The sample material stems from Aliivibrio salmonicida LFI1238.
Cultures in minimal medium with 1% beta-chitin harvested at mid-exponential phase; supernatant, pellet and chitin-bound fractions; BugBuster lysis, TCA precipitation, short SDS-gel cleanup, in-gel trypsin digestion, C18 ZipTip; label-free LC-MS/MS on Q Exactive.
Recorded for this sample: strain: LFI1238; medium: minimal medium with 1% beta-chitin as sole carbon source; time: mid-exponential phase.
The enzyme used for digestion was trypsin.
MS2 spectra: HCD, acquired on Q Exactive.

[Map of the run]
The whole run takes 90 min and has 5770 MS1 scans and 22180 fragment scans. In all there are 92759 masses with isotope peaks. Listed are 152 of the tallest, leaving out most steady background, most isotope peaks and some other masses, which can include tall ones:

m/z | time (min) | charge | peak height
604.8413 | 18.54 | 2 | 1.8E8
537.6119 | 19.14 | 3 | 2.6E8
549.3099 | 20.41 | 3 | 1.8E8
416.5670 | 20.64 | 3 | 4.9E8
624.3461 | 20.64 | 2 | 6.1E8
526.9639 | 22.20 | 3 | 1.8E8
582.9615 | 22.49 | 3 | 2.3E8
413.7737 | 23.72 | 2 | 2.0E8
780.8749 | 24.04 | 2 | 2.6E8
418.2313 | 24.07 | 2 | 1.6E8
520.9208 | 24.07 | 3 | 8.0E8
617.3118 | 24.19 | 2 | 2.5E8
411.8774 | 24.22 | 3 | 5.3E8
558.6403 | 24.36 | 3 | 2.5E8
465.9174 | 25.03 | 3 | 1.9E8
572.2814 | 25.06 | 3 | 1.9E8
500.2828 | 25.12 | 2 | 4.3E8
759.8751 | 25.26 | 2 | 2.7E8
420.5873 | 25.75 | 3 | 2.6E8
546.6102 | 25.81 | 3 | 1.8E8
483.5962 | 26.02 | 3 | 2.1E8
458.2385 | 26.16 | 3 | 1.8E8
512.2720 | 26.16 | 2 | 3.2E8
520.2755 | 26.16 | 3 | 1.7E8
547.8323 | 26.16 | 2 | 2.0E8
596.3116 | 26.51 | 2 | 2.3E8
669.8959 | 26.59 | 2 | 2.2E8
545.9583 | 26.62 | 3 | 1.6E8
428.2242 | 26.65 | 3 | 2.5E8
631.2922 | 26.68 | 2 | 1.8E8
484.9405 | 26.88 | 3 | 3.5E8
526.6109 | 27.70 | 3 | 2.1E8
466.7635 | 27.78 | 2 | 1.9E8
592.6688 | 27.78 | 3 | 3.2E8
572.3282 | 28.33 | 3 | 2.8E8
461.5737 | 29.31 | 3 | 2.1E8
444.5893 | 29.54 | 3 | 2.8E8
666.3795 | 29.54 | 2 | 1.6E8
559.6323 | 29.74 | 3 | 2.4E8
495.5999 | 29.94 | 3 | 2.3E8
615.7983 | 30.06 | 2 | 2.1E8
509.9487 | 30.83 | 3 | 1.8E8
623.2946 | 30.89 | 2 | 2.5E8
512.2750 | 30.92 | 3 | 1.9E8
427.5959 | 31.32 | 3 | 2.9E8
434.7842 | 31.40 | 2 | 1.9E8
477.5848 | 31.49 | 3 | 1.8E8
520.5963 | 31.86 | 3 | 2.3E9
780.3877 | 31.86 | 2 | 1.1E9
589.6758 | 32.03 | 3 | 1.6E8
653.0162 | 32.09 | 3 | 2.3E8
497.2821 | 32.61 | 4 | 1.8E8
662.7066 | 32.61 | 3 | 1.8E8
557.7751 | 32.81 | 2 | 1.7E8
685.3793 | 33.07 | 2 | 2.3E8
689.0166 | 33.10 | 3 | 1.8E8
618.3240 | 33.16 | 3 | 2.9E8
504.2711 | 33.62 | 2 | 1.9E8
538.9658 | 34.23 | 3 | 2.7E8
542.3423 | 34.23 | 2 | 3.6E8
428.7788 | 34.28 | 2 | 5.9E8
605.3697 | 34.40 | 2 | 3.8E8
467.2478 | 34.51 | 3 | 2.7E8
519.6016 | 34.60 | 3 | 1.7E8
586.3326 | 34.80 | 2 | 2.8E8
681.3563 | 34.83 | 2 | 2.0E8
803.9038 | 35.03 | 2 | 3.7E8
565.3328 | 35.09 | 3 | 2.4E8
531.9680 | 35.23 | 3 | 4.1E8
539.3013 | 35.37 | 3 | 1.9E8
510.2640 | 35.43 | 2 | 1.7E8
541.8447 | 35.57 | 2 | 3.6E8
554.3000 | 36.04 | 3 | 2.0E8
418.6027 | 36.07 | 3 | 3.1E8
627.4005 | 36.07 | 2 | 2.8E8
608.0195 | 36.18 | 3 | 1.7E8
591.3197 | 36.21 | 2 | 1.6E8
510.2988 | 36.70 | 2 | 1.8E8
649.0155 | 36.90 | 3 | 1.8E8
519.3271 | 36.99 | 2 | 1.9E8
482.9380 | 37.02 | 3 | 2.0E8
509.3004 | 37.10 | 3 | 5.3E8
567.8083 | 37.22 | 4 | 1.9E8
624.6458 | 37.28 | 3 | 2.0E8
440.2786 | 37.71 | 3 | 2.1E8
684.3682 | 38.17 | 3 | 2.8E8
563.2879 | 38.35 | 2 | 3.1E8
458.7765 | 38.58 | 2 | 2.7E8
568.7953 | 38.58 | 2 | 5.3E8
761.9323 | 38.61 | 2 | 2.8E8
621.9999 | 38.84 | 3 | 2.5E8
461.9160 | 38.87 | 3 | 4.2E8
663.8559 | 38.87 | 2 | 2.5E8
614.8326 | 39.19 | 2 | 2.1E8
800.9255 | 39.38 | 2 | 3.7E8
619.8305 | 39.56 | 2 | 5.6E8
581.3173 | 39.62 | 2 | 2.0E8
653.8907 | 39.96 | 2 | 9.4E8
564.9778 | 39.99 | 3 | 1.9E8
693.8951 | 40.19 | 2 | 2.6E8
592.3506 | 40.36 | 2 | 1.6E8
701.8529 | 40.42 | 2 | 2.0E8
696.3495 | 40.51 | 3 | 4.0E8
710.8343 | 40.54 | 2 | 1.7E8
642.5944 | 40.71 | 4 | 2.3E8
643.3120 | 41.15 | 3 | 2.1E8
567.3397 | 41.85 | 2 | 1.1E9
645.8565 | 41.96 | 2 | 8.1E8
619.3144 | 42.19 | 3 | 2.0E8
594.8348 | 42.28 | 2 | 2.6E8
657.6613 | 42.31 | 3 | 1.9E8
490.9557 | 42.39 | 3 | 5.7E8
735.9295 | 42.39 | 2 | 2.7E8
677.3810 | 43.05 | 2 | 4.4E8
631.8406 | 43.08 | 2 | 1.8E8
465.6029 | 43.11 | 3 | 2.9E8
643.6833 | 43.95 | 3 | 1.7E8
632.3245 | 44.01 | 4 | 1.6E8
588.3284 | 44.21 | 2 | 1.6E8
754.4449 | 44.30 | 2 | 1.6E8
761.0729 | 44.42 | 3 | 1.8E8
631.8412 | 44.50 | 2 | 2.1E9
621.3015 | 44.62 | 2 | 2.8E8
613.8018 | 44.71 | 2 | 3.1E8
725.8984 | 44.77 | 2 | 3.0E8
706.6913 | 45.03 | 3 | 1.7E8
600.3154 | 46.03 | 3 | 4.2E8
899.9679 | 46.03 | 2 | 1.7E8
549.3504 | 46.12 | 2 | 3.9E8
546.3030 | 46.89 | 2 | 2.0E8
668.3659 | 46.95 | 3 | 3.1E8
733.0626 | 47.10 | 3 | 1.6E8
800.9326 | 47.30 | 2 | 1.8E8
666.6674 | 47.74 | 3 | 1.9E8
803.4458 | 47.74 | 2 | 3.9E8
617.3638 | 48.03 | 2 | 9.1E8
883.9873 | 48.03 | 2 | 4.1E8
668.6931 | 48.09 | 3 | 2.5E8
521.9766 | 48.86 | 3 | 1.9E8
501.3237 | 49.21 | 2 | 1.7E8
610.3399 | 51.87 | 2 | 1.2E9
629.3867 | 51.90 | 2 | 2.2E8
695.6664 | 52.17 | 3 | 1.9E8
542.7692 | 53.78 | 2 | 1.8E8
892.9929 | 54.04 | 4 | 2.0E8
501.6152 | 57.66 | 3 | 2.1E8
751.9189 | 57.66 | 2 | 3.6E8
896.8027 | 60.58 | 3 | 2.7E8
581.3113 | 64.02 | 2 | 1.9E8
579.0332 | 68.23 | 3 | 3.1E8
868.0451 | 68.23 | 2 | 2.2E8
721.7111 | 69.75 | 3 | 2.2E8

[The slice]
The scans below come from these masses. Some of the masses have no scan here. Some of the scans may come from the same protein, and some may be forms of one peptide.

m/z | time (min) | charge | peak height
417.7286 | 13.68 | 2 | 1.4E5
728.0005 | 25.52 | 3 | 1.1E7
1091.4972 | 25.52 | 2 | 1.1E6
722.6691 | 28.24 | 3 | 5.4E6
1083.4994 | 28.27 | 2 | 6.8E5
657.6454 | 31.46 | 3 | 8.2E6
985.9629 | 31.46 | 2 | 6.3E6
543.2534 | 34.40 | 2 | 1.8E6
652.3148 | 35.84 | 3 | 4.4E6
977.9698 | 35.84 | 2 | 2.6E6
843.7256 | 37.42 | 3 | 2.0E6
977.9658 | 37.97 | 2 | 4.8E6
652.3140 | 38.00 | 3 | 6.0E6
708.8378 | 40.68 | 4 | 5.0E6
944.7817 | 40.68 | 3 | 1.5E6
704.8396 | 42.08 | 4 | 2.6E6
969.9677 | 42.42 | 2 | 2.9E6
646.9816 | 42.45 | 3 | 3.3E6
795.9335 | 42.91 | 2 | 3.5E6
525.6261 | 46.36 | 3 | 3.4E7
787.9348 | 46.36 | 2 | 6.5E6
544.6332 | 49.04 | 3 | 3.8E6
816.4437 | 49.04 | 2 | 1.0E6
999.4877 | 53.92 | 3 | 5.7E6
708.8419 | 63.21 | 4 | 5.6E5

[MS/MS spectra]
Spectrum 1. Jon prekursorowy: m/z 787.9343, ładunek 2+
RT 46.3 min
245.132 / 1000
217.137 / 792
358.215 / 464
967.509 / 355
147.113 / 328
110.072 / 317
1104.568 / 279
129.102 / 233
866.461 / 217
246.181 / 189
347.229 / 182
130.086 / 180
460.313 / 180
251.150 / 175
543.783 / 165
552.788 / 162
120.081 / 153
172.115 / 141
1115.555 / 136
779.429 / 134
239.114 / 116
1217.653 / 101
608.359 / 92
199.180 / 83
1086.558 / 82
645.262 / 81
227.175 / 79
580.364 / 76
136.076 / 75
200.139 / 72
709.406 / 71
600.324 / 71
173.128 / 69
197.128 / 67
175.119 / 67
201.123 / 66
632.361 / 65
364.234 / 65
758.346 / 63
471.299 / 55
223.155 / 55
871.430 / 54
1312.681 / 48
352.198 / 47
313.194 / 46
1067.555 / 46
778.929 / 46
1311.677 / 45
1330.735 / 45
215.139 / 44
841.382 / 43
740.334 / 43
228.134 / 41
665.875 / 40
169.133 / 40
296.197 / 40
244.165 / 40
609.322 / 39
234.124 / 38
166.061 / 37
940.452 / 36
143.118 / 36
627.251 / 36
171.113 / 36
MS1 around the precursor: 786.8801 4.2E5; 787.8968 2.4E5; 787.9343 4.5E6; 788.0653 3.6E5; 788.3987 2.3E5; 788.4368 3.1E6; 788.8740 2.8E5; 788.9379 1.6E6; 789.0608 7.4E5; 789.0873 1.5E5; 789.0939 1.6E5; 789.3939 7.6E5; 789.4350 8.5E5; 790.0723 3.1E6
Rank 1: MIILHTSFGDITVK, probability 0.99
Source protein: Peptidyl-prolyl cis-trans isomerase (ppiB, B6EH42)
Peak labels:
* 147.113 = y1
* 246.181 = y2
* 347.229 = y3
* 460.313 = y4
* 632.361 = y6
* 779.429 = y7
* 866.461 = y8
* 967.509 = y9
* 1104.568 = y10
* 552.788 = y10++
* 1217.653 = y11
* 1330.735 = y12
* 665.875 = y12++
* 245.132 = b2
* 358.215 = b3
* 471.299 = b4
* 608.359 = b5
* 709.406 = b6
* 1115.555 = b10
* 129.102 = y1-H2O
* 130.086 = y1-NH3
* 1086.558 = y10-H2O
* 543.783 = y10-H2O++
* 600.324 = y11-H2O++
* 1311.677 = b12-H2O
* 217.137 = a2
* 580.364 = a5
* 778.929 = precursor-H2O++
* 173.128 = int. TV-CO
* 197.128 = int. IT-H2O
* 199.180 = int. II-CO
* 201.123 = int. TV
* 215.139 = int. IT
* 223.155 = int. LH-CO
* 227.175 = int. II
* 239.114 = int. HT
* 251.150 = int. LH
* 352.198 = int. LHT
* 364.234 = int. ILH
* 110.072 = Imm-H
* 120.081 = Imm-F
* 1312.681 = b12-H2O isotope

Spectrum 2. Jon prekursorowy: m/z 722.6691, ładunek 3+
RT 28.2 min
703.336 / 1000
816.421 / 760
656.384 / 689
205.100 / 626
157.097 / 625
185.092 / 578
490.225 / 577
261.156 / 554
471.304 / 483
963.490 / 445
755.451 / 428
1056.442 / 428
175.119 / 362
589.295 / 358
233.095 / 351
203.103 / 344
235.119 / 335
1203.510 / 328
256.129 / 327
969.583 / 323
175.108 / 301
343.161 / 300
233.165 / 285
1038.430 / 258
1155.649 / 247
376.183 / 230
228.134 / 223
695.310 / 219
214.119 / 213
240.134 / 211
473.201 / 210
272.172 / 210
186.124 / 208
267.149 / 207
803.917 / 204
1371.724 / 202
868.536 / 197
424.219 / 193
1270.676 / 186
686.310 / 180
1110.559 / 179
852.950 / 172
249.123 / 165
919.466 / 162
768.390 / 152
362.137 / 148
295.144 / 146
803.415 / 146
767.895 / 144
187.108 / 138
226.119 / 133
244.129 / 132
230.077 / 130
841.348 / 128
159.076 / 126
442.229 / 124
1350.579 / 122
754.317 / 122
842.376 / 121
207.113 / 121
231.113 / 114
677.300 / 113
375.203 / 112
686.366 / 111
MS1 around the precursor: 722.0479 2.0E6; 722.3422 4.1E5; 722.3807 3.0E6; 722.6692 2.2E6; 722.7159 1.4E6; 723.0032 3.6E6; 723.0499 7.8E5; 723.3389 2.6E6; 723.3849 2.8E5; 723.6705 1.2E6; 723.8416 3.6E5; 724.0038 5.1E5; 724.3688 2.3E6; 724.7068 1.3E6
Rank 1: TMEPHSASSQFFINVNDNK, probability 0.99
Source protein: Peptidyl-prolyl cis-trans isomerase (ppiB, B6EH42)
Peak labels:
* 261.156 = y2
* 376.183 = y3
* 490.225 = y4
* 589.295 = y5
* 703.336 = y6
* 816.421 = y7
* 963.490 = y8
* 1110.559 = y9
* 233.095 = b2
* 362.137 = b3
* 754.317 = b7
* 841.348 = b8
* 1056.442 = b10
* 1203.510 = b11
* 1350.579 = b12
* 244.129 = y2-NH3
* 473.201 = y4-NH3
* 686.310 = y6-NH3
* 1038.430 = b10-H2O
* 205.100 = a2
* 159.076 = int. SA
* 186.124 = int. NV-CO
* 214.119 = int. NV
* 228.134 = int. IN
* 230.077 = int. ND
* 235.119 = int. PH
* 267.149 = int. FF-CO
* 295.144 = int. FF
* 375.203 = int. FIN
Likely also present: TTASVVAYTDGETLVGQPAKR [z=3] - y1 175.119, b2 203.103, y4 471.304, y6 656.384, y7 755.451, y8 868.536, y9 969.583, y11 1155.649, y12 1270.676, y13 1371.724

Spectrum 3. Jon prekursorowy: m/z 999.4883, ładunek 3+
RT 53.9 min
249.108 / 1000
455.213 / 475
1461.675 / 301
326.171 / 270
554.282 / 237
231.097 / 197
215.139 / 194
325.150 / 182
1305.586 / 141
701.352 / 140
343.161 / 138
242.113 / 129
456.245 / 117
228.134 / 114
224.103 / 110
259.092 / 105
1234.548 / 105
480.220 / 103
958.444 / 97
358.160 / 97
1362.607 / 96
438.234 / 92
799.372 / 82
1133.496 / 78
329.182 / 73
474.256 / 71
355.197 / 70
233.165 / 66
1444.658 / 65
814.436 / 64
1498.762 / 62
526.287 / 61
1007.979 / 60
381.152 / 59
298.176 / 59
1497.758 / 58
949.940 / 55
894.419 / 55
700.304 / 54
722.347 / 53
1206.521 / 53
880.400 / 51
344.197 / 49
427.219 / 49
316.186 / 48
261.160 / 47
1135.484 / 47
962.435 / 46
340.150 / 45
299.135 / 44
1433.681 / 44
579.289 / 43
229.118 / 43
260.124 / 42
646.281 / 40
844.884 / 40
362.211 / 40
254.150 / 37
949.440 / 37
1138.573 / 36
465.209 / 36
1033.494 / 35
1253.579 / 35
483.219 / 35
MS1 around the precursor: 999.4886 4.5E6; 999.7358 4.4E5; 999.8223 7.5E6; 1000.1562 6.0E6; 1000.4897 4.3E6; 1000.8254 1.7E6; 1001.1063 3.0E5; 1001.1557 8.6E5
Rank 1: GVATGNYGYVHQDVPVEEVFITGTTITE, probability 0.90
Source protein: Peptidyl-prolyl cis-trans isomerase (ppiB, B6EH42)
Peak labels:
* 249.108 = y2
* 228.134 = b3
* 329.182 = b4
* 1362.607 = b13
* 1461.675 = b14
* 958.444 = b18++
* 1007.979 = b19++
* 231.097 = y2-H2O
* 483.219 = b6-NH3
* 646.281 = b7-NH3
* 1444.658 = b14-NH3
* 949.440 = b18-H2O++
* 1433.681 = a14
* 242.113 = int. TGT-H2O
* 260.124 = int. TGT
* 298.176 = int. TTI-H2O
* 316.186 = int. TTI
* 326.171 = int. PVE
* 340.150 = int. VEE-H2O
* 343.161 = int. QDV
* 358.160 = int. VEE
* 381.152 = int. HQD
* 455.213 = int. PVEE
* 480.220 = int. VHQD
* 554.282 = int. PVEEV
* 701.352 = int. PVEEVF
* 949.940 = b18-H2O++ isotope

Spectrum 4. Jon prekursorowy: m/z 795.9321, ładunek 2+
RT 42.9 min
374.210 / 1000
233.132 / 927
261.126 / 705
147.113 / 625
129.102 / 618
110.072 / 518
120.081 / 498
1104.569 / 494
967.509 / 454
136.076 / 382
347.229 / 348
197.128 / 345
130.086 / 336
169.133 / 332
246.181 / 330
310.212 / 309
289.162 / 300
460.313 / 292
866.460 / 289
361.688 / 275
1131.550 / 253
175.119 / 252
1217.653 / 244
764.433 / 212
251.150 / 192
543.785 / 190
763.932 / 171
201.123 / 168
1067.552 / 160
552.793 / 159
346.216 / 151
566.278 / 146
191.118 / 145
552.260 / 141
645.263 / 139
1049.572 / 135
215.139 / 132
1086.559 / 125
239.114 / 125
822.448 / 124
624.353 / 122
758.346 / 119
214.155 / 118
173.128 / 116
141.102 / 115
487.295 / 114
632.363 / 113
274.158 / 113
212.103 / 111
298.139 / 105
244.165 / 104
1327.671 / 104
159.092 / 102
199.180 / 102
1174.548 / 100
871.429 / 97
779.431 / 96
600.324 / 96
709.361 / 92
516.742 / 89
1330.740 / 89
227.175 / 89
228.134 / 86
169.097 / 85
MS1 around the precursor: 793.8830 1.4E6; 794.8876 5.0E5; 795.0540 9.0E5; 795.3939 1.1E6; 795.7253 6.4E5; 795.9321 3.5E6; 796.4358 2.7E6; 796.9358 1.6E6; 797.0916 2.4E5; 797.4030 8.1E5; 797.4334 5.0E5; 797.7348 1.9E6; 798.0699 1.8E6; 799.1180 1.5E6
Relative to scan 1, the neutral mass is about 16.00 Da heavier. Recurring here: that scan's y6, y7, y8, y9, y10, y10++, y11 and y12. Moved by the same mass: scan 1's b2 to 261.126, b3 to 374.210, b4 to 487.295, b5 to 624.353, b10 to 1131.550.
Rank 1: M(+15.99)IILHTSFGDITVK, probability 0.99
Source protein: Peptidyl-prolyl cis-trans isomerase (ppiB, B6EH42)
Peak labels:
* 147.113 = y1
* 246.181 = y2
* 347.229 = y3
* 460.313 = y4
* 632.363 = y6
* 779.431 = y7
* 866.460 = y8
* 967.509 = y9
* 1104.569 = y10
* 552.793 = y10++
* 1217.653 = y11
* 1330.740 = y12
* 261.126 = b2
* 374.210 = b3
* 487.295 = b4
* 624.353 = b5
* 1131.550 = b10
* 566.278 = b10++
* 129.102 = y1-H2O
* 130.086 = y1-NH3
* 1086.559 = y10-H2O
* 543.785 = y10-H2O++
* 600.324 = y11-H2O++
* 197.128 = b2-CH4SO
* 310.212 = b3-CH4SO
* 1067.552 = b10-CH4SO
* 1327.671 = b12-H2O
* 233.132 = a2
* 346.216 = a3
* 763.932 = precursor-CH4SO++
* 173.128 = int. TV-CO
* 199.180 = int. II-CO
* 201.123 = int. TV
* 215.139 = int. IT
* 227.175 = int. II
* 239.114 = int. HT
* 251.150 = int. LH
* 110.072 = Imm-H
* 120.081 = Imm-F
* 764.433 = precursor-CH4SO++ isotope

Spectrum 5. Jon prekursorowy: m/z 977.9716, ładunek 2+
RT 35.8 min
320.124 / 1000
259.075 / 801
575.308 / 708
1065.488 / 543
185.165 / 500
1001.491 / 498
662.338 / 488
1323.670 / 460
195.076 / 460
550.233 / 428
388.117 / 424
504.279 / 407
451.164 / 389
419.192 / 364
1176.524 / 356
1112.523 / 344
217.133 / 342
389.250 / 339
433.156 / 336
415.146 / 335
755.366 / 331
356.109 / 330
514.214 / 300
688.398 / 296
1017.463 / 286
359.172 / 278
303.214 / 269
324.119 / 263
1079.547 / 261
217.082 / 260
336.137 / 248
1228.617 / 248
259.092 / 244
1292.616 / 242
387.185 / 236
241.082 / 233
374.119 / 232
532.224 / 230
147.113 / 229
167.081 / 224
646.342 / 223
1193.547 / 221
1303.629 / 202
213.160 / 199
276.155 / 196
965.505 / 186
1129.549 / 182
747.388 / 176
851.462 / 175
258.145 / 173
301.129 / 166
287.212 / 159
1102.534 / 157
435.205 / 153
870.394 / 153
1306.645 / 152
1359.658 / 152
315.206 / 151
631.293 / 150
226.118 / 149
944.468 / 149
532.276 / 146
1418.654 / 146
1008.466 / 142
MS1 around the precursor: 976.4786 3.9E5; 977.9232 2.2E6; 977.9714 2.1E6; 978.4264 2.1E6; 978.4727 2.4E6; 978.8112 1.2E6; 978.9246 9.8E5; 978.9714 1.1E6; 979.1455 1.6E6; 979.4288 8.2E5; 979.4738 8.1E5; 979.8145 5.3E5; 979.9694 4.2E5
Rank 1: VIDGFMVQGGGM(+15.99)TAGLEEK, probability 0.99
Source protein: Peptidyl-prolyl cis-trans isomerase (ppiB, B6EH42)
Peak labels:
* 147.113 = y1
* 276.155 = y2
* 575.308 = y5
* 646.342 = y6
* 747.388 = y7
* 1008.466 = y10
* 1065.488 = y11
* 1193.547 = y12
* 1292.616 = y13
* 213.160 = b2
* 532.276 = b5
* 258.145 = y2-H2O
* 387.185 = y3-H2O
* 944.468 = y10-CH4SO
* 1001.491 = y11-CH4SO
* 1129.549 = y12-CH4SO
* 1176.524 = y12-NH3
* 1228.617 = y13-CH4SO
* 1359.658 = y14-CH4SO
* 185.165 = a2
* 504.279 = a5
* 320.124 = int. DGF
* 336.137 = int. GFM
* 359.172 = int. MVQ
* 435.205 = int. GFMV
* 451.164 = int. DGFM

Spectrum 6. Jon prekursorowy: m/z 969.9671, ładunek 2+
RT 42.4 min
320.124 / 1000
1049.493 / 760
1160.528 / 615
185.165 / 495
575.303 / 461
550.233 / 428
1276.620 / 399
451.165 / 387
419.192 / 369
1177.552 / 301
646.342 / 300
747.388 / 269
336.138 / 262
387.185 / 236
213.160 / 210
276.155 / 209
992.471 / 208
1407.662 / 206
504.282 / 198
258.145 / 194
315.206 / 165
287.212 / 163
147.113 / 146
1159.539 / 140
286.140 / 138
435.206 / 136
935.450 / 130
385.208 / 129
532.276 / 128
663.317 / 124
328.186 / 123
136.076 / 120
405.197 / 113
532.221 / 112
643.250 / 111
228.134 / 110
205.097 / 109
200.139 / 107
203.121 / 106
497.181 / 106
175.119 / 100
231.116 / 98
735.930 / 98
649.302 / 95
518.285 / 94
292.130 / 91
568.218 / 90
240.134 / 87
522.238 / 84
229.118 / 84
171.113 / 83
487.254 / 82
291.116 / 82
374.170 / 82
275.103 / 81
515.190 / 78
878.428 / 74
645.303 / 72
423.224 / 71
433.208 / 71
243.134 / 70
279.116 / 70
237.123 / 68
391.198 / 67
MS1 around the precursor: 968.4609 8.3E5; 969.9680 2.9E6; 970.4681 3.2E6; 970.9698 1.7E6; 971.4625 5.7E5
Against scan 5, the neutral mass is about 16.01 Da lighter. The peaks in common include scan 5's b2, b5, y1, y2, y5, y6 and y7. Shifted by that mass: that scan's y10 to 992.471, y11 to 1049.493, y12 to 1177.552, y13 to 1276.620.
Rank 1: VIDGFMVQGGGMTAGLEEK, probability 0.99
Source protein: Peptidyl-prolyl cis-trans isomerase (ppiB, B6EH42)
Peak labels:
* 147.113 = y1
* 276.155 = y2
* 405.197 = y3
* 518.285 = y4
* 575.303 = y5
* 646.342 = y6
* 747.388 = y7
* 878.428 = y8
* 935.450 = y9
* 992.471 = y10
* 1049.493 = y11
* 1177.552 = y12
* 1276.620 = y13
* 1407.662 = y14
* 213.160 = b2
* 328.186 = b3
* 385.208 = b4
* 532.276 = b5
* 663.317 = b6
* 258.145 = y2-H2O
* 387.185 = y3-H2O
* 1159.539 = y12-H2O
* 1160.528 = y12-NH3
* 645.303 = b6-H2O
* 185.165 = a2
* 504.282 = a5
* 171.113 = int. GL
* 200.139 = int. VQ-CO
* 203.121 = int. MV-CO
* 205.097 = int. GF
* 228.134 = int. VQ
* 229.118 = int. ID
* 231.116 = int. MV
* 243.134 = int. LE
* 279.116 = int. FM
* 286.140 = int. IDG
* 320.124 = int. DGF
* 336.138 = int. GFM
* 433.208 = int. IDGF
* 435.206 = int. GFMV
* 451.165 = int. DGFM

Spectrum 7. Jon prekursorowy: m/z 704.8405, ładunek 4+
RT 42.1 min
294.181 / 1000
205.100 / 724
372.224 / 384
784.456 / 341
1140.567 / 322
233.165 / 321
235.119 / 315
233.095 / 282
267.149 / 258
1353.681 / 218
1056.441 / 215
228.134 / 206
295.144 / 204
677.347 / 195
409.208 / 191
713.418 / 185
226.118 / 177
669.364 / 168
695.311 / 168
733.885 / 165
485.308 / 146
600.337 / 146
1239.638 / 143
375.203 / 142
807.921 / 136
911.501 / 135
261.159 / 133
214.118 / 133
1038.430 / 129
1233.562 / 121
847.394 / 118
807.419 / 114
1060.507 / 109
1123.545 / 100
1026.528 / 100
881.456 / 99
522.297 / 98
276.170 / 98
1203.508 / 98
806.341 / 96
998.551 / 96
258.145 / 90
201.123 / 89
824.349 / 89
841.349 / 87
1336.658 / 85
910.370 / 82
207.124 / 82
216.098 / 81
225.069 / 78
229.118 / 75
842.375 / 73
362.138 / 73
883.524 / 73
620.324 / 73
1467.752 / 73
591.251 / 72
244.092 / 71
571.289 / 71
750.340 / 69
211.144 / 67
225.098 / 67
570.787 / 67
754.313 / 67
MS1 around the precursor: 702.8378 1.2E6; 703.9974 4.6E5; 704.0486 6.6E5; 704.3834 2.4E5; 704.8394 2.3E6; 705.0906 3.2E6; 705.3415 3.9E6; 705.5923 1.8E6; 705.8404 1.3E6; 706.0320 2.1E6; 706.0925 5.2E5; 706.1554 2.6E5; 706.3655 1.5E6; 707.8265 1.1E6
Against scan 2, this peptide measures about 650.35 Da heavier. The peaks in common include that scan's b2, b3, b7, b8, b10 and b11. Moved by the same mass: scan 2's y2 to 911.501 (y7 here), y3 to 1026.528 (y8 here), y4 to 1140.567 (y9 here), y5 to 1239.638 (y10 here), y6 to 1353.681 (y11 here).
Rank 1: TMEPHSASSQFFINVNDNKFLDFK, probability 0.99
Source protein: Peptidyl-prolyl cis-trans isomerase (ppiB, B6EH42)
Peak labels:
* 294.181 = y2
* 409.208 = y3
* 522.297 = y4
* 669.364 = y5
* 911.501 = y7
* 1026.528 = y8
* 1140.567 = y9
* 570.787 = y9++
* 1239.638 = y10
* 620.324 = y10++
* 1353.681 = y11
* 677.347 = y11++
* 733.885 = y12++
* 807.419 = y13++
* 233.095 = b2
* 362.138 = b3
* 754.313 = b7
* 841.349 = b8
* 1056.441 = b10
* 1203.508 = b11
* 276.170 = y2-H2O
* 1123.545 = y9-NH3
* 1336.658 = y11-NH3
* 910.370 = b9-H2O
* 1038.430 = b10-H2O
* 205.100 = a2
* 201.123 = int. LD-CO
* 207.124 = int. PH-CO
* 214.118 = int. NV
* 216.098 = int. SQ
* 225.098 = int. HS
* 228.134 = int. IN
* 229.118 = int. LD
* 233.165 = int. FI-CO
* 235.119 = int. PH
* 261.159 = int. FI
* 267.149 = int. FF-CO
* 295.144 = int. FF
* 375.203 = int. FIN
* 571.289 = y9++ isotope
* 807.921 = y13++ isotope

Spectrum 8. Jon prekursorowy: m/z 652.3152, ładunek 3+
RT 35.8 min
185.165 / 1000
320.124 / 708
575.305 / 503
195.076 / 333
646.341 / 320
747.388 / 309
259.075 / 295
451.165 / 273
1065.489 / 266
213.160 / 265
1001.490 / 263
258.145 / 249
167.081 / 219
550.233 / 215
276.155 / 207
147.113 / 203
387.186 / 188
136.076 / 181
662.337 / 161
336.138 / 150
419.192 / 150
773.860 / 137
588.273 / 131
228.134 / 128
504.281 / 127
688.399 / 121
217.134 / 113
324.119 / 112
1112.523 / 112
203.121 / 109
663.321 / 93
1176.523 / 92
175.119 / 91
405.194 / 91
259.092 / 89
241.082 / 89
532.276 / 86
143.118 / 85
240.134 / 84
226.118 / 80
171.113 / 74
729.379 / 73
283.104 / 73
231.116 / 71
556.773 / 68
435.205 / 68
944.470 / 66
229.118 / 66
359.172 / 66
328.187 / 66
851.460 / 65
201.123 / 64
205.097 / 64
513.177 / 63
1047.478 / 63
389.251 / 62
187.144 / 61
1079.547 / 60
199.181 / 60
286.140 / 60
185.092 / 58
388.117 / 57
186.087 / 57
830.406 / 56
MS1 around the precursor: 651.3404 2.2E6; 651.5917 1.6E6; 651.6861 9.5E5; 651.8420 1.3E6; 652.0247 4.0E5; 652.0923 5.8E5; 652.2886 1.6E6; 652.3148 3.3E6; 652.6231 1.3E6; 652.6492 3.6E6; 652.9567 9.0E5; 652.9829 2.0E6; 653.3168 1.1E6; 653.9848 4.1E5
The same neutral mass as scan 5, at another charge and at about the same time. Recurring here: scan 5's b2, b5, y1, y2, y5, y6, y7 and y11.
Rank 1: VIDGFMVQGGGM(+15.99)TAGLEEK, probability 0.99
Source protein: Peptidyl-prolyl cis-trans isomerase (ppiB, B6EH42)
Peak labels:
* 147.113 = y1
* 276.155 = y2
* 405.194 = y3
* 575.305 = y5
* 646.341 = y6
* 747.388 = y7
* 1065.489 = y11
* 213.160 = b2
* 328.187 = b3
* 532.276 = b5
* 663.321 = b6
* 258.145 = y2-H2O
* 387.186 = y3-H2O
* 729.379 = y7-H2O
* 944.470 = y10-CH4SO
* 1001.490 = y11-CH4SO
* 1047.478 = y11-H2O
* 1176.523 = y12-NH3
* 588.273 = y12-H2O++
* 185.165 = a2
* 504.281 = a5
* 143.118 = int. GL-CO
* 171.113 = int. GL
* 186.087 = int. QG
* 201.123 = int. ID-CO
* 203.121 = int. MV-CO
* 205.097 = int. GF
* 228.134 = int. VQ
* 229.118 = int. ID
* 231.116 = int. MV
* 241.082 = int. EE-H2O
* 259.092 = int. EE
* 286.140 = int. IDG
* 320.124 = int. DGF
* 336.138 = int. GFM
* 359.172 = int. MVQ
* 435.205 = int. GFMV
* 451.165 = int. DGFM

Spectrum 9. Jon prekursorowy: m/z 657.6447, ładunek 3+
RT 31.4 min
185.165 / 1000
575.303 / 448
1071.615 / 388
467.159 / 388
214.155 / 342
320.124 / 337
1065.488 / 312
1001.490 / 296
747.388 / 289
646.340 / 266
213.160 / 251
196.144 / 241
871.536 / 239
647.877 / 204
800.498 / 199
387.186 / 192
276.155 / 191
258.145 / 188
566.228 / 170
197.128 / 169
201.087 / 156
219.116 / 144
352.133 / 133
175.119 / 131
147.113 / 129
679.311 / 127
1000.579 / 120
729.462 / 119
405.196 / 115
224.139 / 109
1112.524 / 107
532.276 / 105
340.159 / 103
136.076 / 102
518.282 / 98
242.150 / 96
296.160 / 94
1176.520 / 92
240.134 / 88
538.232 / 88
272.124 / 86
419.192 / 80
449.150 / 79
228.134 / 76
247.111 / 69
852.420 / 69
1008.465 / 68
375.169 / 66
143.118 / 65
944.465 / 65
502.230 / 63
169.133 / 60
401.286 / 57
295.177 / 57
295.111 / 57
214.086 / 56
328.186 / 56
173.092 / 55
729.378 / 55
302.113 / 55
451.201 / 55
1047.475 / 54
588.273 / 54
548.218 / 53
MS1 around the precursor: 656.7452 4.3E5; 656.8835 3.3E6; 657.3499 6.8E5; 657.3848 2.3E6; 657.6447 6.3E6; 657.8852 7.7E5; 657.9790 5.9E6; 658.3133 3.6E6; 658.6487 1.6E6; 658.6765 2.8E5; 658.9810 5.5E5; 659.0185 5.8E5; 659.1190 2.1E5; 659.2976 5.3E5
Compared with scan 5, this peptide measures about 15.98 Da heavier. Shared peaks include that scan's b5, y1, y2, y5, y6, y7, y10 and y11.
Rank 1: VIDGFM(+15.99)VQGGGM(+15.99)TAGLEEK, probability 0.99
Source protein: Peptidyl-prolyl cis-trans isomerase (ppiB, B6EH42)
Peak labels:
* 147.113 = y1
* 276.155 = y2
* 405.196 = y3
* 518.282 = y4
* 575.303 = y5
* 646.340 = y6
* 747.388 = y7
* 1008.465 = y10
* 1065.488 = y11
* 213.160 = b2
* 328.186 = b3
* 532.276 = b5
* 679.311 = b6
* 258.145 = y2-H2O
* 387.186 = y3-H2O
* 729.378 = y7-H2O
* 944.465 = y10-CH4SO
* 1001.490 = y11-CH4SO
* 1047.475 = y11-H2O
* 1176.520 = y12-NH3
* 588.273 = y12-H2O++
* 185.165 = a2
* 173.092 = int. TA
* 219.116 = int. M(+15.99)V-CO
* 228.134 = int. VQ
* 242.150 = int. AGL
* 247.111 = int. M(+15.99)V
* 295.111 = int. FM(+15.99)
* 320.124 = int. DGF
* 352.133 = int. GFM(+15.99)
* 375.169 = int. M(+15.99)VQ
* 451.201 = int. GFM(+15.99)V
* 467.159 = int. DGFM(+15.99)

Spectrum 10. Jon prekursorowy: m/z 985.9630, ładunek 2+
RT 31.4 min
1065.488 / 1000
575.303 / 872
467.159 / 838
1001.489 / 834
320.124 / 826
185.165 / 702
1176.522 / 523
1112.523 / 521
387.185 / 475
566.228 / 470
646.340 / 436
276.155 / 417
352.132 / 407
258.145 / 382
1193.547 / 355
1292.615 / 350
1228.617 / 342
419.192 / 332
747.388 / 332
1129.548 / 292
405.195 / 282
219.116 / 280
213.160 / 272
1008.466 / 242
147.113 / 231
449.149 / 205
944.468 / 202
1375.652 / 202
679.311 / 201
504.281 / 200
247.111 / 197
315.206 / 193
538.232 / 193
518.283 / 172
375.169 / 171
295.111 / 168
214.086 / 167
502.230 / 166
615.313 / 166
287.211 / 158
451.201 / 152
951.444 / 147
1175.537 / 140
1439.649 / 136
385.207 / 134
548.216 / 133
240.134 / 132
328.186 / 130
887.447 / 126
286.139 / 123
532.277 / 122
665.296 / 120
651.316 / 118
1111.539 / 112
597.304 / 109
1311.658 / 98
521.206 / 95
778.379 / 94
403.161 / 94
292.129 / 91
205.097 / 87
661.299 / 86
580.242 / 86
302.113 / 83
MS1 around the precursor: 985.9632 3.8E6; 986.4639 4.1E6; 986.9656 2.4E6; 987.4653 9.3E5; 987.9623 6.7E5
The same neutral mass as scan 9, in a different charge state and at about the same time. Shared peaks include that scan's y2, y3, y4, y5, y6, y7, y10 and y11.
Rank 1: VIDGFM(+15.99)VQGGGM(+15.99)TAGLEEK, probability 0.99
Source protein: Peptidyl-prolyl cis-trans isomerase (ppiB, B6EH42)
Peak labels:
* 147.113 = y1
* 276.155 = y2
* 405.195 = y3
* 518.283 = y4
* 575.303 = y5
* 646.340 = y6
* 747.388 = y7
* 951.444 = y9
* 1008.466 = y10
* 1065.488 = y11
* 1193.547 = y12
* 1292.615 = y13
* 1439.649 = y14
* 213.160 = b2
* 328.186 = b3
* 385.207 = b4
* 532.277 = b5
* 679.311 = b6
* 778.379 = b7
* 258.145 = y2-H2O
* 387.185 = y3-H2O
* 887.447 = y9-CH4SO
* 944.468 = y10-CH4SO
* 1001.489 = y11-CH4SO
* 1129.548 = y12-CH4SO
* 1175.537 = y12-H2O
* 1176.522 = y12-NH3
* 1228.617 = y13-CH4SO
* 1375.652 = y14-CH4SO
* 615.313 = b6-CH4SO
* 661.299 = b6-H2O
* 185.165 = a2
* 504.281 = a5
* 651.316 = a6
* 205.097 = int. GF
* 219.116 = int. M(+15.99)V-CO
* 247.111 = int. M(+15.99)V
* 286.139 = int. IDG
* 295.111 = int. FM(+15.99)
* 320.124 = int. DGF
* 352.132 = int. GFM(+15.99)
* 375.169 = int. M(+15.99)VQ
* 451.201 = int. GFM(+15.99)V
* 467.159 = int. DGFM(+15.99)

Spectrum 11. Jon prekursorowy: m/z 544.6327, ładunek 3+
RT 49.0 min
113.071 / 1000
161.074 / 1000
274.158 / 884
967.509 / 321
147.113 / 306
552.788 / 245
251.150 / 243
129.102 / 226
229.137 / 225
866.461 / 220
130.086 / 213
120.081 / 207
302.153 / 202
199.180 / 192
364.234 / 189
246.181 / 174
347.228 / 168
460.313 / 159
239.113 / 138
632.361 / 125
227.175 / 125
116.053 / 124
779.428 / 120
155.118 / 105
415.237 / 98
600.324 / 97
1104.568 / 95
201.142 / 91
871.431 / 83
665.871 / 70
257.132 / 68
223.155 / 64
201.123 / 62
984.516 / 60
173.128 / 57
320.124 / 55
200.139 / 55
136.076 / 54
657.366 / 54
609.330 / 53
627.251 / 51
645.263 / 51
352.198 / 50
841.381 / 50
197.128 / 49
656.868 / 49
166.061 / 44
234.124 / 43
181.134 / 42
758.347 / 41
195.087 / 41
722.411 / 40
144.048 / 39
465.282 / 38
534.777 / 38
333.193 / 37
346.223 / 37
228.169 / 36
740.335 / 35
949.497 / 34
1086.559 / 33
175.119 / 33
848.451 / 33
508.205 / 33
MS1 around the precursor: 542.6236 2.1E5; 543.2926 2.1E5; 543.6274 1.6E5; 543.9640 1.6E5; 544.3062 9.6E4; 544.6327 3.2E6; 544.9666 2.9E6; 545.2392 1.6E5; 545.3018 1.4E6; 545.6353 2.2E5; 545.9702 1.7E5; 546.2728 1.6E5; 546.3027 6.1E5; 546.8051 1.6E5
Against scan 1, this peptide measures about 57.02 Da heavier. Recurring here: scan 1's y4, y6, y7, y8, y9, y10, y10++ and y12++. Shifted by that mass: that scan's b2 to 302.153, b3 to 415.237.
Rank 1: (+57.02)-MIILHTSFGDITVK, probability 0.85
Source protein: Peptidyl-prolyl cis-trans isomerase (ppiB, B6EH42)
Peak labels:
* 147.113 = y1
* 246.181 = y2
* 347.228 = y3
* 460.313 = y4
* 632.361 = y6
* 779.428 = y7
* 866.461 = y8
* 967.509 = y9
* 1104.568 = y10
* 552.788 = y10++
* 609.330 = y11++
* 665.871 = y12++
* 722.411 = y13++
* 302.153 = b2
* 415.237 = b3
* 333.193 = b5++
* 129.102 = y1-H2O
* 130.086 = y1-NH3
* 228.169 = y2-H2O
* 848.451 = y8-H2O
* 949.497 = y9-H2O
* 1086.559 = y10-H2O
* 600.324 = y11-H2O++
* 656.868 = y12-H2O++
* 161.074 = a1
* 274.158 = a2
* 173.128 = int. TV-CO
* 199.180 = int. II-CO
* 201.123 = int. TV
* 223.155 = int. LH-CO
* 227.175 = int. II
* 239.113 = int. HT
* 251.150 = int. LH
* 320.124 = int. FGD
* 352.198 = int. LHT
* 364.234 = int. ILH
* 465.282 = int. ILHT
* 120.081 = Imm-F
* 657.366 = y12-H2O++ isotope

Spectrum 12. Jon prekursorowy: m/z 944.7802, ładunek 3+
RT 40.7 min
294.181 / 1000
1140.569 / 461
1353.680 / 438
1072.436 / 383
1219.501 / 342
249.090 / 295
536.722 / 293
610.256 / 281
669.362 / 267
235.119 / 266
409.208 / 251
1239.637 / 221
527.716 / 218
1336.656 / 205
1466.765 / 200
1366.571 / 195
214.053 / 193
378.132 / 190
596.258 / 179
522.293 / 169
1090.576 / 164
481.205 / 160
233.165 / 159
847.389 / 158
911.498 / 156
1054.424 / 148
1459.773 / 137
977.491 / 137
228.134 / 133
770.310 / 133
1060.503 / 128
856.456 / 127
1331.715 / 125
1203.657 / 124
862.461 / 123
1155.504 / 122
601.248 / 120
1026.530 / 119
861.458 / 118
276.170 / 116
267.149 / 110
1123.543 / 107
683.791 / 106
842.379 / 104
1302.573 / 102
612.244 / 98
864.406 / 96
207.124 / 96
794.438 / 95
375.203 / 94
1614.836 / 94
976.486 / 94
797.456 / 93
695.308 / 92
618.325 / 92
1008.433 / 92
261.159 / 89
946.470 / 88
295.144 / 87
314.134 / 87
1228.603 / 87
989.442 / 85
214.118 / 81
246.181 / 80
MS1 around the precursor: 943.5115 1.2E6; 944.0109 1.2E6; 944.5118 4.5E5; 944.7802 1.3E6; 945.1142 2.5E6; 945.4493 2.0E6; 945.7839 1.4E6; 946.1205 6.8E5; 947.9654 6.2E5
Against scan 7, this peptide measures about 15.99 Da heavier. Shared peaks include scan 7's y3, y4, y5, y7, y8, y9, y10 and y11. Shifted by that mass: that scan's b3 to 378.132, b7 to 770.310, b10 to 1072.436, b11 to 1219.501.
Rank 1: TM(+15.99)EPHSASSQFFINVNDNKFLDFK, probability 0.99
Source protein: Peptidyl-prolyl cis-trans isomerase (ppiB, B6EH42)
Peak labels:
* 294.181 = y2
* 409.208 = y3
* 522.293 = y4
* 669.362 = y5
* 797.456 = y6
* 911.498 = y7
* 1026.530 = y8
* 1140.569 = y9
* 1239.637 = y10
* 1353.680 = y11
* 1466.765 = y12
* 249.090 = b2
* 378.132 = b3
* 612.244 = b5
* 770.310 = b7
* 1072.436 = b10
* 536.722 = b10++
* 1219.501 = b11
* 610.256 = b11++
* 1366.571 = b12
* 683.791 = b12++
* 276.170 = y2-H2O
* 1123.543 = y9-NH3
* 1336.656 = y11-NH3
* 314.134 = b3-CH4SO
* 1008.433 = b10-CH4SO
* 1054.424 = b10-H2O
* 527.716 = b10-H2O++
* 1155.504 = b11-CH4SO
* 601.248 = b11-H2O++
* 1302.573 = b12-CH4SO
* 207.124 = int. PH-CO
* 214.118 = int. NV
* 228.134 = int. IN
* 233.165 = int. FI-CO
* 235.119 = int. PH
* 261.159 = int. FI
* 267.149 = int. FF-CO
* 295.144 = int. FF
* 375.203 = int. FIN

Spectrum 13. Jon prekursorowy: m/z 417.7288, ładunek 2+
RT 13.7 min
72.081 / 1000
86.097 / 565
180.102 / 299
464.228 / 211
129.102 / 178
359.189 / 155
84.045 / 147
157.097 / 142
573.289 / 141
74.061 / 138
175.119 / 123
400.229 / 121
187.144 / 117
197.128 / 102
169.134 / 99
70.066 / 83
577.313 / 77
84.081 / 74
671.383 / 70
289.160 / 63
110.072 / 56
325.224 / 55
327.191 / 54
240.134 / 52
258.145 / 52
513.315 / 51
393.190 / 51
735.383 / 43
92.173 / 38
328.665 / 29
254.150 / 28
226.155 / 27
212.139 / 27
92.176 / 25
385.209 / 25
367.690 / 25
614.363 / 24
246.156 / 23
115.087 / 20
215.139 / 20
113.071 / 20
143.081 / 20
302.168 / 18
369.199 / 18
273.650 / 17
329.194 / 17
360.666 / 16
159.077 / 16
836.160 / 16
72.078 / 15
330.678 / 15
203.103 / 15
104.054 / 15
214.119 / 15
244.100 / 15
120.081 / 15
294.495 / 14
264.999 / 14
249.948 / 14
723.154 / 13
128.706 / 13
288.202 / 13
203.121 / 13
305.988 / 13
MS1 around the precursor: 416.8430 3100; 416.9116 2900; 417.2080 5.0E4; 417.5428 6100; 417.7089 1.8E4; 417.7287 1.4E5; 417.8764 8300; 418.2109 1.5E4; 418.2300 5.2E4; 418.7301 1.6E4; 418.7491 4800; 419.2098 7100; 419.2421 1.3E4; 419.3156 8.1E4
Rank 1: VGTLAM(+15.99)AR, probability 0.99
Source protein: Peptidyl-prolyl cis-trans isomerase (ppiB, B6EH42)
Peak labels:
* 175.119 = y1
* 246.156 = y2
* 393.190 = y3
* 464.228 = y4
* 577.313 = y5
* 289.160 = y5++
* 735.383 = y7
* 157.097 = b2
* 258.145 = b3
* 329.194 = y3-CH4SO
* 400.229 = y4-CH4SO
* 513.315 = y5-CH4SO
* 614.363 = y6-CH4SO
* 330.678 = y6-H2O++
* 671.383 = y7-CH4SO
* 359.189 = y7-H2O++
* 240.134 = b3-H2O
* 129.102 = a2
* 159.077 = int. GT
* 187.144 = int. TL-CO
* 197.128 = int. TL-H2O
* 215.139 = int. TL
* 72.081 = Imm-V
* 74.061 = Imm-T
* 86.097 = Imm-L/I
* 104.054 = Imm-M

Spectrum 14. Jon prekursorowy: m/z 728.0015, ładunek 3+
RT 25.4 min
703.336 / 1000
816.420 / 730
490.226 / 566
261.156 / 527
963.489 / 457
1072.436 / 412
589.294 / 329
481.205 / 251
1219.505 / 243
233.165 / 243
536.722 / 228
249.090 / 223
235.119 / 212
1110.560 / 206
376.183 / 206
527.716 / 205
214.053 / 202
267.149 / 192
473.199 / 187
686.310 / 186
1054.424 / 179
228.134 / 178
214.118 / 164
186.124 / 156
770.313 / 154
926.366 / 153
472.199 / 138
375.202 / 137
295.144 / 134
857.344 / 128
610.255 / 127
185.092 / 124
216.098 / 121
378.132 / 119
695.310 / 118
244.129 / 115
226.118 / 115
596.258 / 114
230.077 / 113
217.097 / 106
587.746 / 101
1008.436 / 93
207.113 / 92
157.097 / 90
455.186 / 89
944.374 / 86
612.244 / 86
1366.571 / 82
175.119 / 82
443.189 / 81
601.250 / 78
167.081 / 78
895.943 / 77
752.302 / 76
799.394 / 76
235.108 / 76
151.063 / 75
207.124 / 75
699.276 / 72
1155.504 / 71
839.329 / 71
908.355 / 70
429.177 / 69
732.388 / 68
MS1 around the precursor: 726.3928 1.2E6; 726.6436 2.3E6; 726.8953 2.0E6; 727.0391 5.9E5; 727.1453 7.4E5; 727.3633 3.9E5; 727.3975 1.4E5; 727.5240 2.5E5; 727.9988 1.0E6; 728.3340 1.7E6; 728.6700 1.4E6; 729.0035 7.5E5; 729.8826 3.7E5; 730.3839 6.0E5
Against scan 2, the neutral mass is about 16.00 Da heavier. Recurring here: scan 2's y2, y3, y4, y5, y6, y7, y8 and y9. Moved by the same mass: scan 2's b2 to 249.090, b3 to 378.132, b7 to 770.313, b8 to 857.344, b10 to 1072.436.
Rank 1: TM(+15.99)EPHSASSQFFINVNDNK, probability 0.99
Source protein: Peptidyl-prolyl cis-trans isomerase (ppiB, B6EH42)
Peak labels:
* 261.156 = y2
* 376.183 = y3
* 490.226 = y4
* 589.294 = y5
* 703.336 = y6
* 816.420 = y7
* 963.489 = y8
* 1110.560 = y9
* 249.090 = b2
* 378.132 = b3
* 612.244 = b5
* 699.276 = b6
* 770.313 = b7
* 857.344 = b8
* 429.177 = b8++
* 944.374 = b9
* 1072.436 = b10
* 536.722 = b10++
* 1219.505 = b11
* 610.255 = b11++
* 1366.571 = b12
* 244.129 = y2-NH3
* 473.199 = y4-NH3
* 686.310 = y6-NH3
* 799.394 = y7-NH3
* 185.092 = b2-CH4SO
* 752.302 = b7-H2O
* 839.329 = b8-H2O
* 926.366 = b9-H2O
* 1008.436 = b10-CH4SO
* 1054.424 = b10-H2O
* 527.716 = b10-H2O++
* 1155.504 = b11-CH4SO
* 601.250 = b11-H2O++
* 186.124 = int. NV-CO
* 207.124 = int. PH-CO
* 214.118 = int. NV
* 216.098 = int. SQ
* 228.134 = int. IN
* 230.077 = int. ND
* 235.119 = int. PH
* 267.149 = int. FF-CO
* 295.144 = int. FF
* 375.202 = int. FIN
* 443.189 = int. NVND

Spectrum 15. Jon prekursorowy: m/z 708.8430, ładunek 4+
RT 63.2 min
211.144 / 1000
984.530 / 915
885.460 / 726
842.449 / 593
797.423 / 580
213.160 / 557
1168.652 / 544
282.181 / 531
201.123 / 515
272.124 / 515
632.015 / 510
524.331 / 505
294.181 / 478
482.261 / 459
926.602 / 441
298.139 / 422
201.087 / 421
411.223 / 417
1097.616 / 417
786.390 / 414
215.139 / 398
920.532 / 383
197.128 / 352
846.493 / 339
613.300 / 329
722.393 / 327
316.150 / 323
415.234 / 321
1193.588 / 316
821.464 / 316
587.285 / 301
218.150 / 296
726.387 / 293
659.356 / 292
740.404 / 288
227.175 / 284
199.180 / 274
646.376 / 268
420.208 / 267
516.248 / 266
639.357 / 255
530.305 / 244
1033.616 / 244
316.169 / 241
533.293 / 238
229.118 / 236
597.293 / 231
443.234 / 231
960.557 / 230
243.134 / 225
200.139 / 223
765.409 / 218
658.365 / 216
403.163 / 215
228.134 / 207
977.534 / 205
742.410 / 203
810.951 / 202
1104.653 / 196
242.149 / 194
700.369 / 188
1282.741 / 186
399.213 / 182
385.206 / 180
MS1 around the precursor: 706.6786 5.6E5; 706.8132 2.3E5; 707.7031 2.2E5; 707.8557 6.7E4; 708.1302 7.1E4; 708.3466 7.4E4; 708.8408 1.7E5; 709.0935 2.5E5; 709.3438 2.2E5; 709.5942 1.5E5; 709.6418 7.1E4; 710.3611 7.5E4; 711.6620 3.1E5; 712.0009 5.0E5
Rank 1: none found

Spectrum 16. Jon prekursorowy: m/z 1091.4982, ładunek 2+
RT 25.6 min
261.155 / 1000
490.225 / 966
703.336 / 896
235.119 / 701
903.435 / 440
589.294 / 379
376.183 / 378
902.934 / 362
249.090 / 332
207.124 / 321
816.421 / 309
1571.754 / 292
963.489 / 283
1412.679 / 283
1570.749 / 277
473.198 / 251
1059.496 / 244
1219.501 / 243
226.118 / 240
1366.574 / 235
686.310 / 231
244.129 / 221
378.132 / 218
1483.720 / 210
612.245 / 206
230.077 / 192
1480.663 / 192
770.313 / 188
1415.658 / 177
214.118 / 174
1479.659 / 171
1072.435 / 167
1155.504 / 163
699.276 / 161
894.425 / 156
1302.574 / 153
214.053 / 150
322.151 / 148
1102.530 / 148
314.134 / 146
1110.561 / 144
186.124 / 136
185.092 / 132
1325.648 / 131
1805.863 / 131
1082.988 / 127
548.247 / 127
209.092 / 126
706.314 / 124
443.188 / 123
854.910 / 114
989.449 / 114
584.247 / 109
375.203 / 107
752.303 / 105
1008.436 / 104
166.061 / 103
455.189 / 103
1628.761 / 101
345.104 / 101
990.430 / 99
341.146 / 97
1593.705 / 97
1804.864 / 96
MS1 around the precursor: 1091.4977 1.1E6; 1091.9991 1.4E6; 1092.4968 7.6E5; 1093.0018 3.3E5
Same neutral mass as scan 14, at another charge and at about the same time. The peaks in common include that scan's y2, y3, y4, y5, y6, y7, y8 and y9.
Rank 1: TM(+15.99)EPHSASSQFFINVNDNK, probability 0.99
Source protein: Peptidyl-prolyl cis-trans isomerase (ppiB, B6EH42)
Peak labels:
* 261.155 = y2
* 376.183 = y3
* 490.225 = y4
* 589.294 = y5
* 703.336 = y6
* 816.421 = y7
* 963.489 = y8
* 1110.561 = y9
* 1325.648 = y11
* 1412.679 = y12
* 1483.720 = y13
* 1570.749 = y14
* 1804.864 = y16
* 902.934 = y16++
* 249.090 = b2
* 378.132 = b3
* 612.245 = b5
* 699.276 = b6
* 770.313 = b7
* 1072.435 = b10
* 1219.501 = b11
* 1366.574 = b12
* 1479.659 = b13
* 1593.705 = b14
* 244.129 = y2-NH3
* 473.198 = y4-NH3
* 686.310 = y6-NH3
* 894.425 = y16-NH3++
* 185.092 = b2-CH4SO
* 314.134 = b3-CH4SO
* 548.247 = b5-CH4SO
* 706.314 = b7-CH4SO
* 752.303 = b7-H2O
* 1008.436 = b10-CH4SO
* 1155.504 = b11-CH4SO
* 1302.574 = b12-CH4SO
* 1415.658 = b13-CH4SO
* 1628.761 = b15-CH4SO
* 584.247 = a5
* 1059.496 = precursor-CH4SO++
* 1082.988 = precursor-NH3++
* 186.124 = int. NV-CO
* 207.124 = int. PH-CO
* 214.118 = int. NV
* 230.077 = int. ND
* 235.119 = int. PH
* 322.151 = int. PHS
* 375.203 = int. FIN
* 443.188 = int. NVND
* 903.435 = y16++ isotope
* 1480.663 = b13 isotope
* 1571.754 = y14 isotope
* 1805.863 = y16 isotope

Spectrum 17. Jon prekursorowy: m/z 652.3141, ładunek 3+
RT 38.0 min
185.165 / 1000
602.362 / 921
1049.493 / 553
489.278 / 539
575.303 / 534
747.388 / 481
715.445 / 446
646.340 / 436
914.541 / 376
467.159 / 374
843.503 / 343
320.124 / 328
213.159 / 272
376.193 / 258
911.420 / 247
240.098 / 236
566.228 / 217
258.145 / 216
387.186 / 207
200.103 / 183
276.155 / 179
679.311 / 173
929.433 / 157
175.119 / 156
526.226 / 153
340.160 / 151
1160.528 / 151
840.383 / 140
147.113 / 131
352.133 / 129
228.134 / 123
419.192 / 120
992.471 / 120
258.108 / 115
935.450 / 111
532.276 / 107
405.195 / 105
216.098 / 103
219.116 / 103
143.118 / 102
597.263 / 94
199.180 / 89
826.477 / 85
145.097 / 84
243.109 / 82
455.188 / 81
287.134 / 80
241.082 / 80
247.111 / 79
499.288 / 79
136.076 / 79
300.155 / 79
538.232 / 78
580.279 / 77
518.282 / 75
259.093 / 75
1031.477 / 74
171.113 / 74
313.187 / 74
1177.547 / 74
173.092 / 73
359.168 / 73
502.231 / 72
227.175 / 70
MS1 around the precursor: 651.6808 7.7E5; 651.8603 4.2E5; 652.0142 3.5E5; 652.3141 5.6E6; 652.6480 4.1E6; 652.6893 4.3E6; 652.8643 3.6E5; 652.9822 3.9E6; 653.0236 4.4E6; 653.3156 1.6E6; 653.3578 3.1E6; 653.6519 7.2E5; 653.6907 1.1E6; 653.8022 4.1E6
The same precursor as scan 8, but 2 min later. A modification may sit on another residue here, which would move the fragments between the two sites. Shared peaks include scan 8's b2, b5, y1, y2, y3, y5, y6 and y7.
Rank 1: VIDGFM(+15.99)VQGGGMTAGLEEK, probability 0.99
Source protein: Peptidyl-prolyl cis-trans isomerase (ppiB, B6EH42)
Peak labels:
* 147.113 = y1
* 276.155 = y2
* 405.195 = y3
* 518.282 = y4
* 575.303 = y5
* 646.340 = y6
* 747.388 = y7
* 935.450 = y9
* 992.471 = y10
* 1049.493 = y11
* 1177.547 = y12
* 213.159 = b2
* 532.276 = b5
* 679.311 = b6
* 258.145 = y2-H2O
* 387.186 = y3-H2O
* 1031.477 = y11-H2O
* 1160.528 = y12-NH3
* 580.279 = y12-H2O++
* 185.165 = a2
* 143.118 = int. GL-CO
* 145.097 = int. TA-CO
* 171.113 = int. GL
* 173.092 = int. TA
* 219.116 = int. M(+15.99)V-CO
* 228.134 = int. VQ
* 241.082 = int. EE-H2O
* 243.109 = int. QGG
* 247.111 = int. M(+15.99)V
* 259.093 = int. EE
* 300.155 = int. GLE
* 320.124 = int. DGF
* 352.133 = int. GFM(+15.99)
* 467.159 = int. DGFM(+15.99)
Likely also present: EQSQAAKDAIAQILINSR [z=3] - y1 175.119, b2 258.108, y3 376.193, y4 489.278, y5 602.362, y6 715.445, y7 843.503, y8 914.541, b9 929.433

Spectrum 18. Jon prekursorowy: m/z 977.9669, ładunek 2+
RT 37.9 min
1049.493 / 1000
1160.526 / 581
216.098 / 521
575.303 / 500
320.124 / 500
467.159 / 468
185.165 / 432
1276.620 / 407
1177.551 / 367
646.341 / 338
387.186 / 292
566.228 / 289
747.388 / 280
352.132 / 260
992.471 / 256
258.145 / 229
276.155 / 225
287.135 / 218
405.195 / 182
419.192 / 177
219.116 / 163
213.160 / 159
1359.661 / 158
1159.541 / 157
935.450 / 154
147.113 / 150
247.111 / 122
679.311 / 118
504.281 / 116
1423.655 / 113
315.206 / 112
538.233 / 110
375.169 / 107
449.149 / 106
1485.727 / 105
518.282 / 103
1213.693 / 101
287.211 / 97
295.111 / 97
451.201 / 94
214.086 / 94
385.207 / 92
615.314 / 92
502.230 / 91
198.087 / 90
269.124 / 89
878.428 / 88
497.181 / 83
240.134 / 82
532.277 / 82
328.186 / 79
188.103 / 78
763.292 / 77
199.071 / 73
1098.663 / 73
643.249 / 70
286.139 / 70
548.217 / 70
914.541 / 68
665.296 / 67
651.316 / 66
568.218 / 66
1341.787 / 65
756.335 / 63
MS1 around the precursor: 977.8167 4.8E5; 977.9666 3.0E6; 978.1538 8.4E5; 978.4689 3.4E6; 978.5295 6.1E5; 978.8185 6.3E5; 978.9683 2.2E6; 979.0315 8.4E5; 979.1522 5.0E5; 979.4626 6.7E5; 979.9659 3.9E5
Same neutral mass as scan 17, at another charge and at about the same time. The peaks in common include that scan's y4, y5, y6, y7, y9, y10, y11 and y12.
Rank 1: VIDGFM(+15.99)VQGGGMTAGLEEK, probability 0.99
Source protein: Peptidyl-prolyl cis-trans isomerase (ppiB, B6EH42)
Peak labels:
* 147.113 = y1
* 276.155 = y2
* 405.195 = y3
* 518.282 = y4
* 575.303 = y5
* 646.341 = y6
* 747.388 = y7
* 878.428 = y8
* 935.450 = y9
* 992.471 = y10
* 1049.493 = y11
* 1177.551 = y12
* 1276.620 = y13
* 1423.655 = y14
* 213.160 = b2
* 328.186 = b3
* 385.207 = b4
* 532.277 = b5
* 679.311 = b6
* 258.145 = y2-H2O
* 387.186 = y3-H2O
* 1159.541 = y12-H2O
* 1160.526 = y12-NH3
* 1359.661 = y14-CH4SO
* 615.314 = b6-CH4SO
* 185.165 = a2
* 504.281 = a5
* 651.316 = a6
* 219.116 = int. M(+15.99)V-CO
* 247.111 = int. M(+15.99)V
* 286.139 = int. IDG
* 295.111 = int. FM(+15.99)
* 320.124 = int. DGF
* 352.132 = int. GFM(+15.99)
* 375.169 = int. M(+15.99)VQ
* 451.201 = int. GFM(+15.99)V
* 467.159 = int. DGFM(+15.99)
Likely also present: EQSQAAKDAIAQILINSR [z=2] - y8 914.541, y10 1098.663, y11 1213.693, y12 1341.787

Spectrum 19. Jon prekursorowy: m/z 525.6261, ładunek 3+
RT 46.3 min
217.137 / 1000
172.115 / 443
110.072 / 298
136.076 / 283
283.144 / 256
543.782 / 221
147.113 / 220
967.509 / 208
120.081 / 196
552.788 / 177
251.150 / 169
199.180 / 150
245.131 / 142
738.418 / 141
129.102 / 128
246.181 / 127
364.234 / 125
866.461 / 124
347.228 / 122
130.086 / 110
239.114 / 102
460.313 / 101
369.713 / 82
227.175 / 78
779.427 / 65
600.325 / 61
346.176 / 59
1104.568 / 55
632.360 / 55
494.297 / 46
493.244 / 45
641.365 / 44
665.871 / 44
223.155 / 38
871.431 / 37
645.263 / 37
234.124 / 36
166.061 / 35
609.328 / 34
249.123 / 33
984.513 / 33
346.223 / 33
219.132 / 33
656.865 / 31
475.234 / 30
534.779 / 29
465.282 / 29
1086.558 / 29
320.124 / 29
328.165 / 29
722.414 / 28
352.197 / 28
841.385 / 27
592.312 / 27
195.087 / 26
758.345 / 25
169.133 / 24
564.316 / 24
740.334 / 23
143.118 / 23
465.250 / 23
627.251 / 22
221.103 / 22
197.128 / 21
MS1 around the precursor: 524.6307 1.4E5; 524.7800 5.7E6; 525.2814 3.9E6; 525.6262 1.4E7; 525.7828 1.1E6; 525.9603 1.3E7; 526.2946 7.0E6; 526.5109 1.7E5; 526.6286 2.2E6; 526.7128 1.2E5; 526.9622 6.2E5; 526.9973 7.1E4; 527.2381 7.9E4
Same neutral mass as scan 1, at another charge and at about the same time. Shared peaks include that scan's y4, y6, y7, y8, y9, y10, y10++ and y12++.
Rank 1: MIILHTSFGDITVK, probability 0.99
Source protein: Peptidyl-prolyl cis-trans isomerase (ppiB, B6EH42)
Peak labels:
* 147.113 = y1
* 246.181 = y2
* 347.228 = y3
* 460.313 = y4
* 632.360 = y6
* 779.427 = y7
* 866.461 = y8
* 967.509 = y9
* 1104.568 = y10
* 552.788 = y10++
* 609.328 = y11++
* 665.871 = y12++
* 722.414 = y13++
* 245.131 = b2
* 129.102 = y1-H2O
* 130.086 = y1-NH3
* 1086.558 = y10-H2O
* 543.782 = y10-H2O++
* 600.325 = y11-H2O++
* 656.865 = y12-H2O++
* 217.137 = a2
* 199.180 = int. II-CO
* 221.103 = int. HT-H2O
* 223.155 = int. LH-CO
* 227.175 = int. II
* 239.114 = int. HT
* 251.150 = int. LH
* 320.124 = int. FGD
* 352.197 = int. LHT
* 364.234 = int. ILH
* 465.282 = int. ILHT
* 110.072 = Imm-H
* 120.081 = Imm-F

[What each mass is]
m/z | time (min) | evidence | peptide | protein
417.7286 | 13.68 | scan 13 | VGTLAM(+15.99)AR | ppiB
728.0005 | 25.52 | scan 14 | TM(+15.99)EPHSASSQFFINVNDNK | ppiB
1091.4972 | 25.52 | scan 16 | TM(+15.99)EPHSASSQFFINVNDNK | ppiB
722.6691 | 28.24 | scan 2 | TMEPHSASSQFFINVNDNK | ppiB
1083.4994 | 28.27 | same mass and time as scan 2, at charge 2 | TMEPHSASSQFFINVNDNK | ppiB
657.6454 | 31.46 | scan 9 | VIDGFM(+15.99)VQGGGM(+15.99)TAGLEEK | ppiB
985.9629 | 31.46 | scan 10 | VIDGFM(+15.99)VQGGGM(+15.99)TAGLEEK | ppiB
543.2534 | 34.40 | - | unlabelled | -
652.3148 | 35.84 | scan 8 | VIDGFMVQGGGM(+15.99)TAGLEEK | ppiB
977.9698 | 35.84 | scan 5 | VIDGFMVQGGGM(+15.99)TAGLEEK | ppiB
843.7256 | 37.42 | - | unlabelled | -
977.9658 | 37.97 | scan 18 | VIDGFM(+15.99)VQGGGMTAGLEEK | ppiB
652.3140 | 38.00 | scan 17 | VIDGFM(+15.99)VQGGGMTAGLEEK | ppiB
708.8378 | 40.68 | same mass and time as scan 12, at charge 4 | TM(+15.99)EPHSASSQFFINVNDNKFLDFK | ppiB
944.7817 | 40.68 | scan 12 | TM(+15.99)EPHSASSQFFINVNDNKFLDFK | ppiB
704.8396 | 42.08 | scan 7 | TMEPHSASSQFFINVNDNKFLDFK | ppiB
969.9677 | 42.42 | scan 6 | VIDGFMVQGGGMTAGLEEK | ppiB
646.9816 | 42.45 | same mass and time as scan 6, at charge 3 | VIDGFMVQGGGMTAGLEEK | ppiB
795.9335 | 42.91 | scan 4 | M(+15.99)IILHTSFGDITVK | ppiB
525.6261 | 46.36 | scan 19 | MIILHTSFGDITVK | ppiB
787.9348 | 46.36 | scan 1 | MIILHTSFGDITVK | ppiB
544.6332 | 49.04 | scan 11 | (+57.02)-MIILHTSFGDITVK | ppiB
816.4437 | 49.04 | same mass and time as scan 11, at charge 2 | (+57.02)-MIILHTSFGDITVK | ppiB
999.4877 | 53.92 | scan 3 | GVATGNYGYVHQDVPVEEVFITGTTITE | ppiB
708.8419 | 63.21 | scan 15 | unlabelled | -

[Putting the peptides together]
- Scans 1, 2, 3, 4, 5, 6, 7, 8, 9, 10, 11, 12, 13, 14, 16, 17, 18 and 19: 6 peptides of Peptidyl-prolyl cis-trans isomerase (ppiB, B6EH42). These scans cover residues 1-14, 44-62, 80-111 and 138-165 of its 165 residues.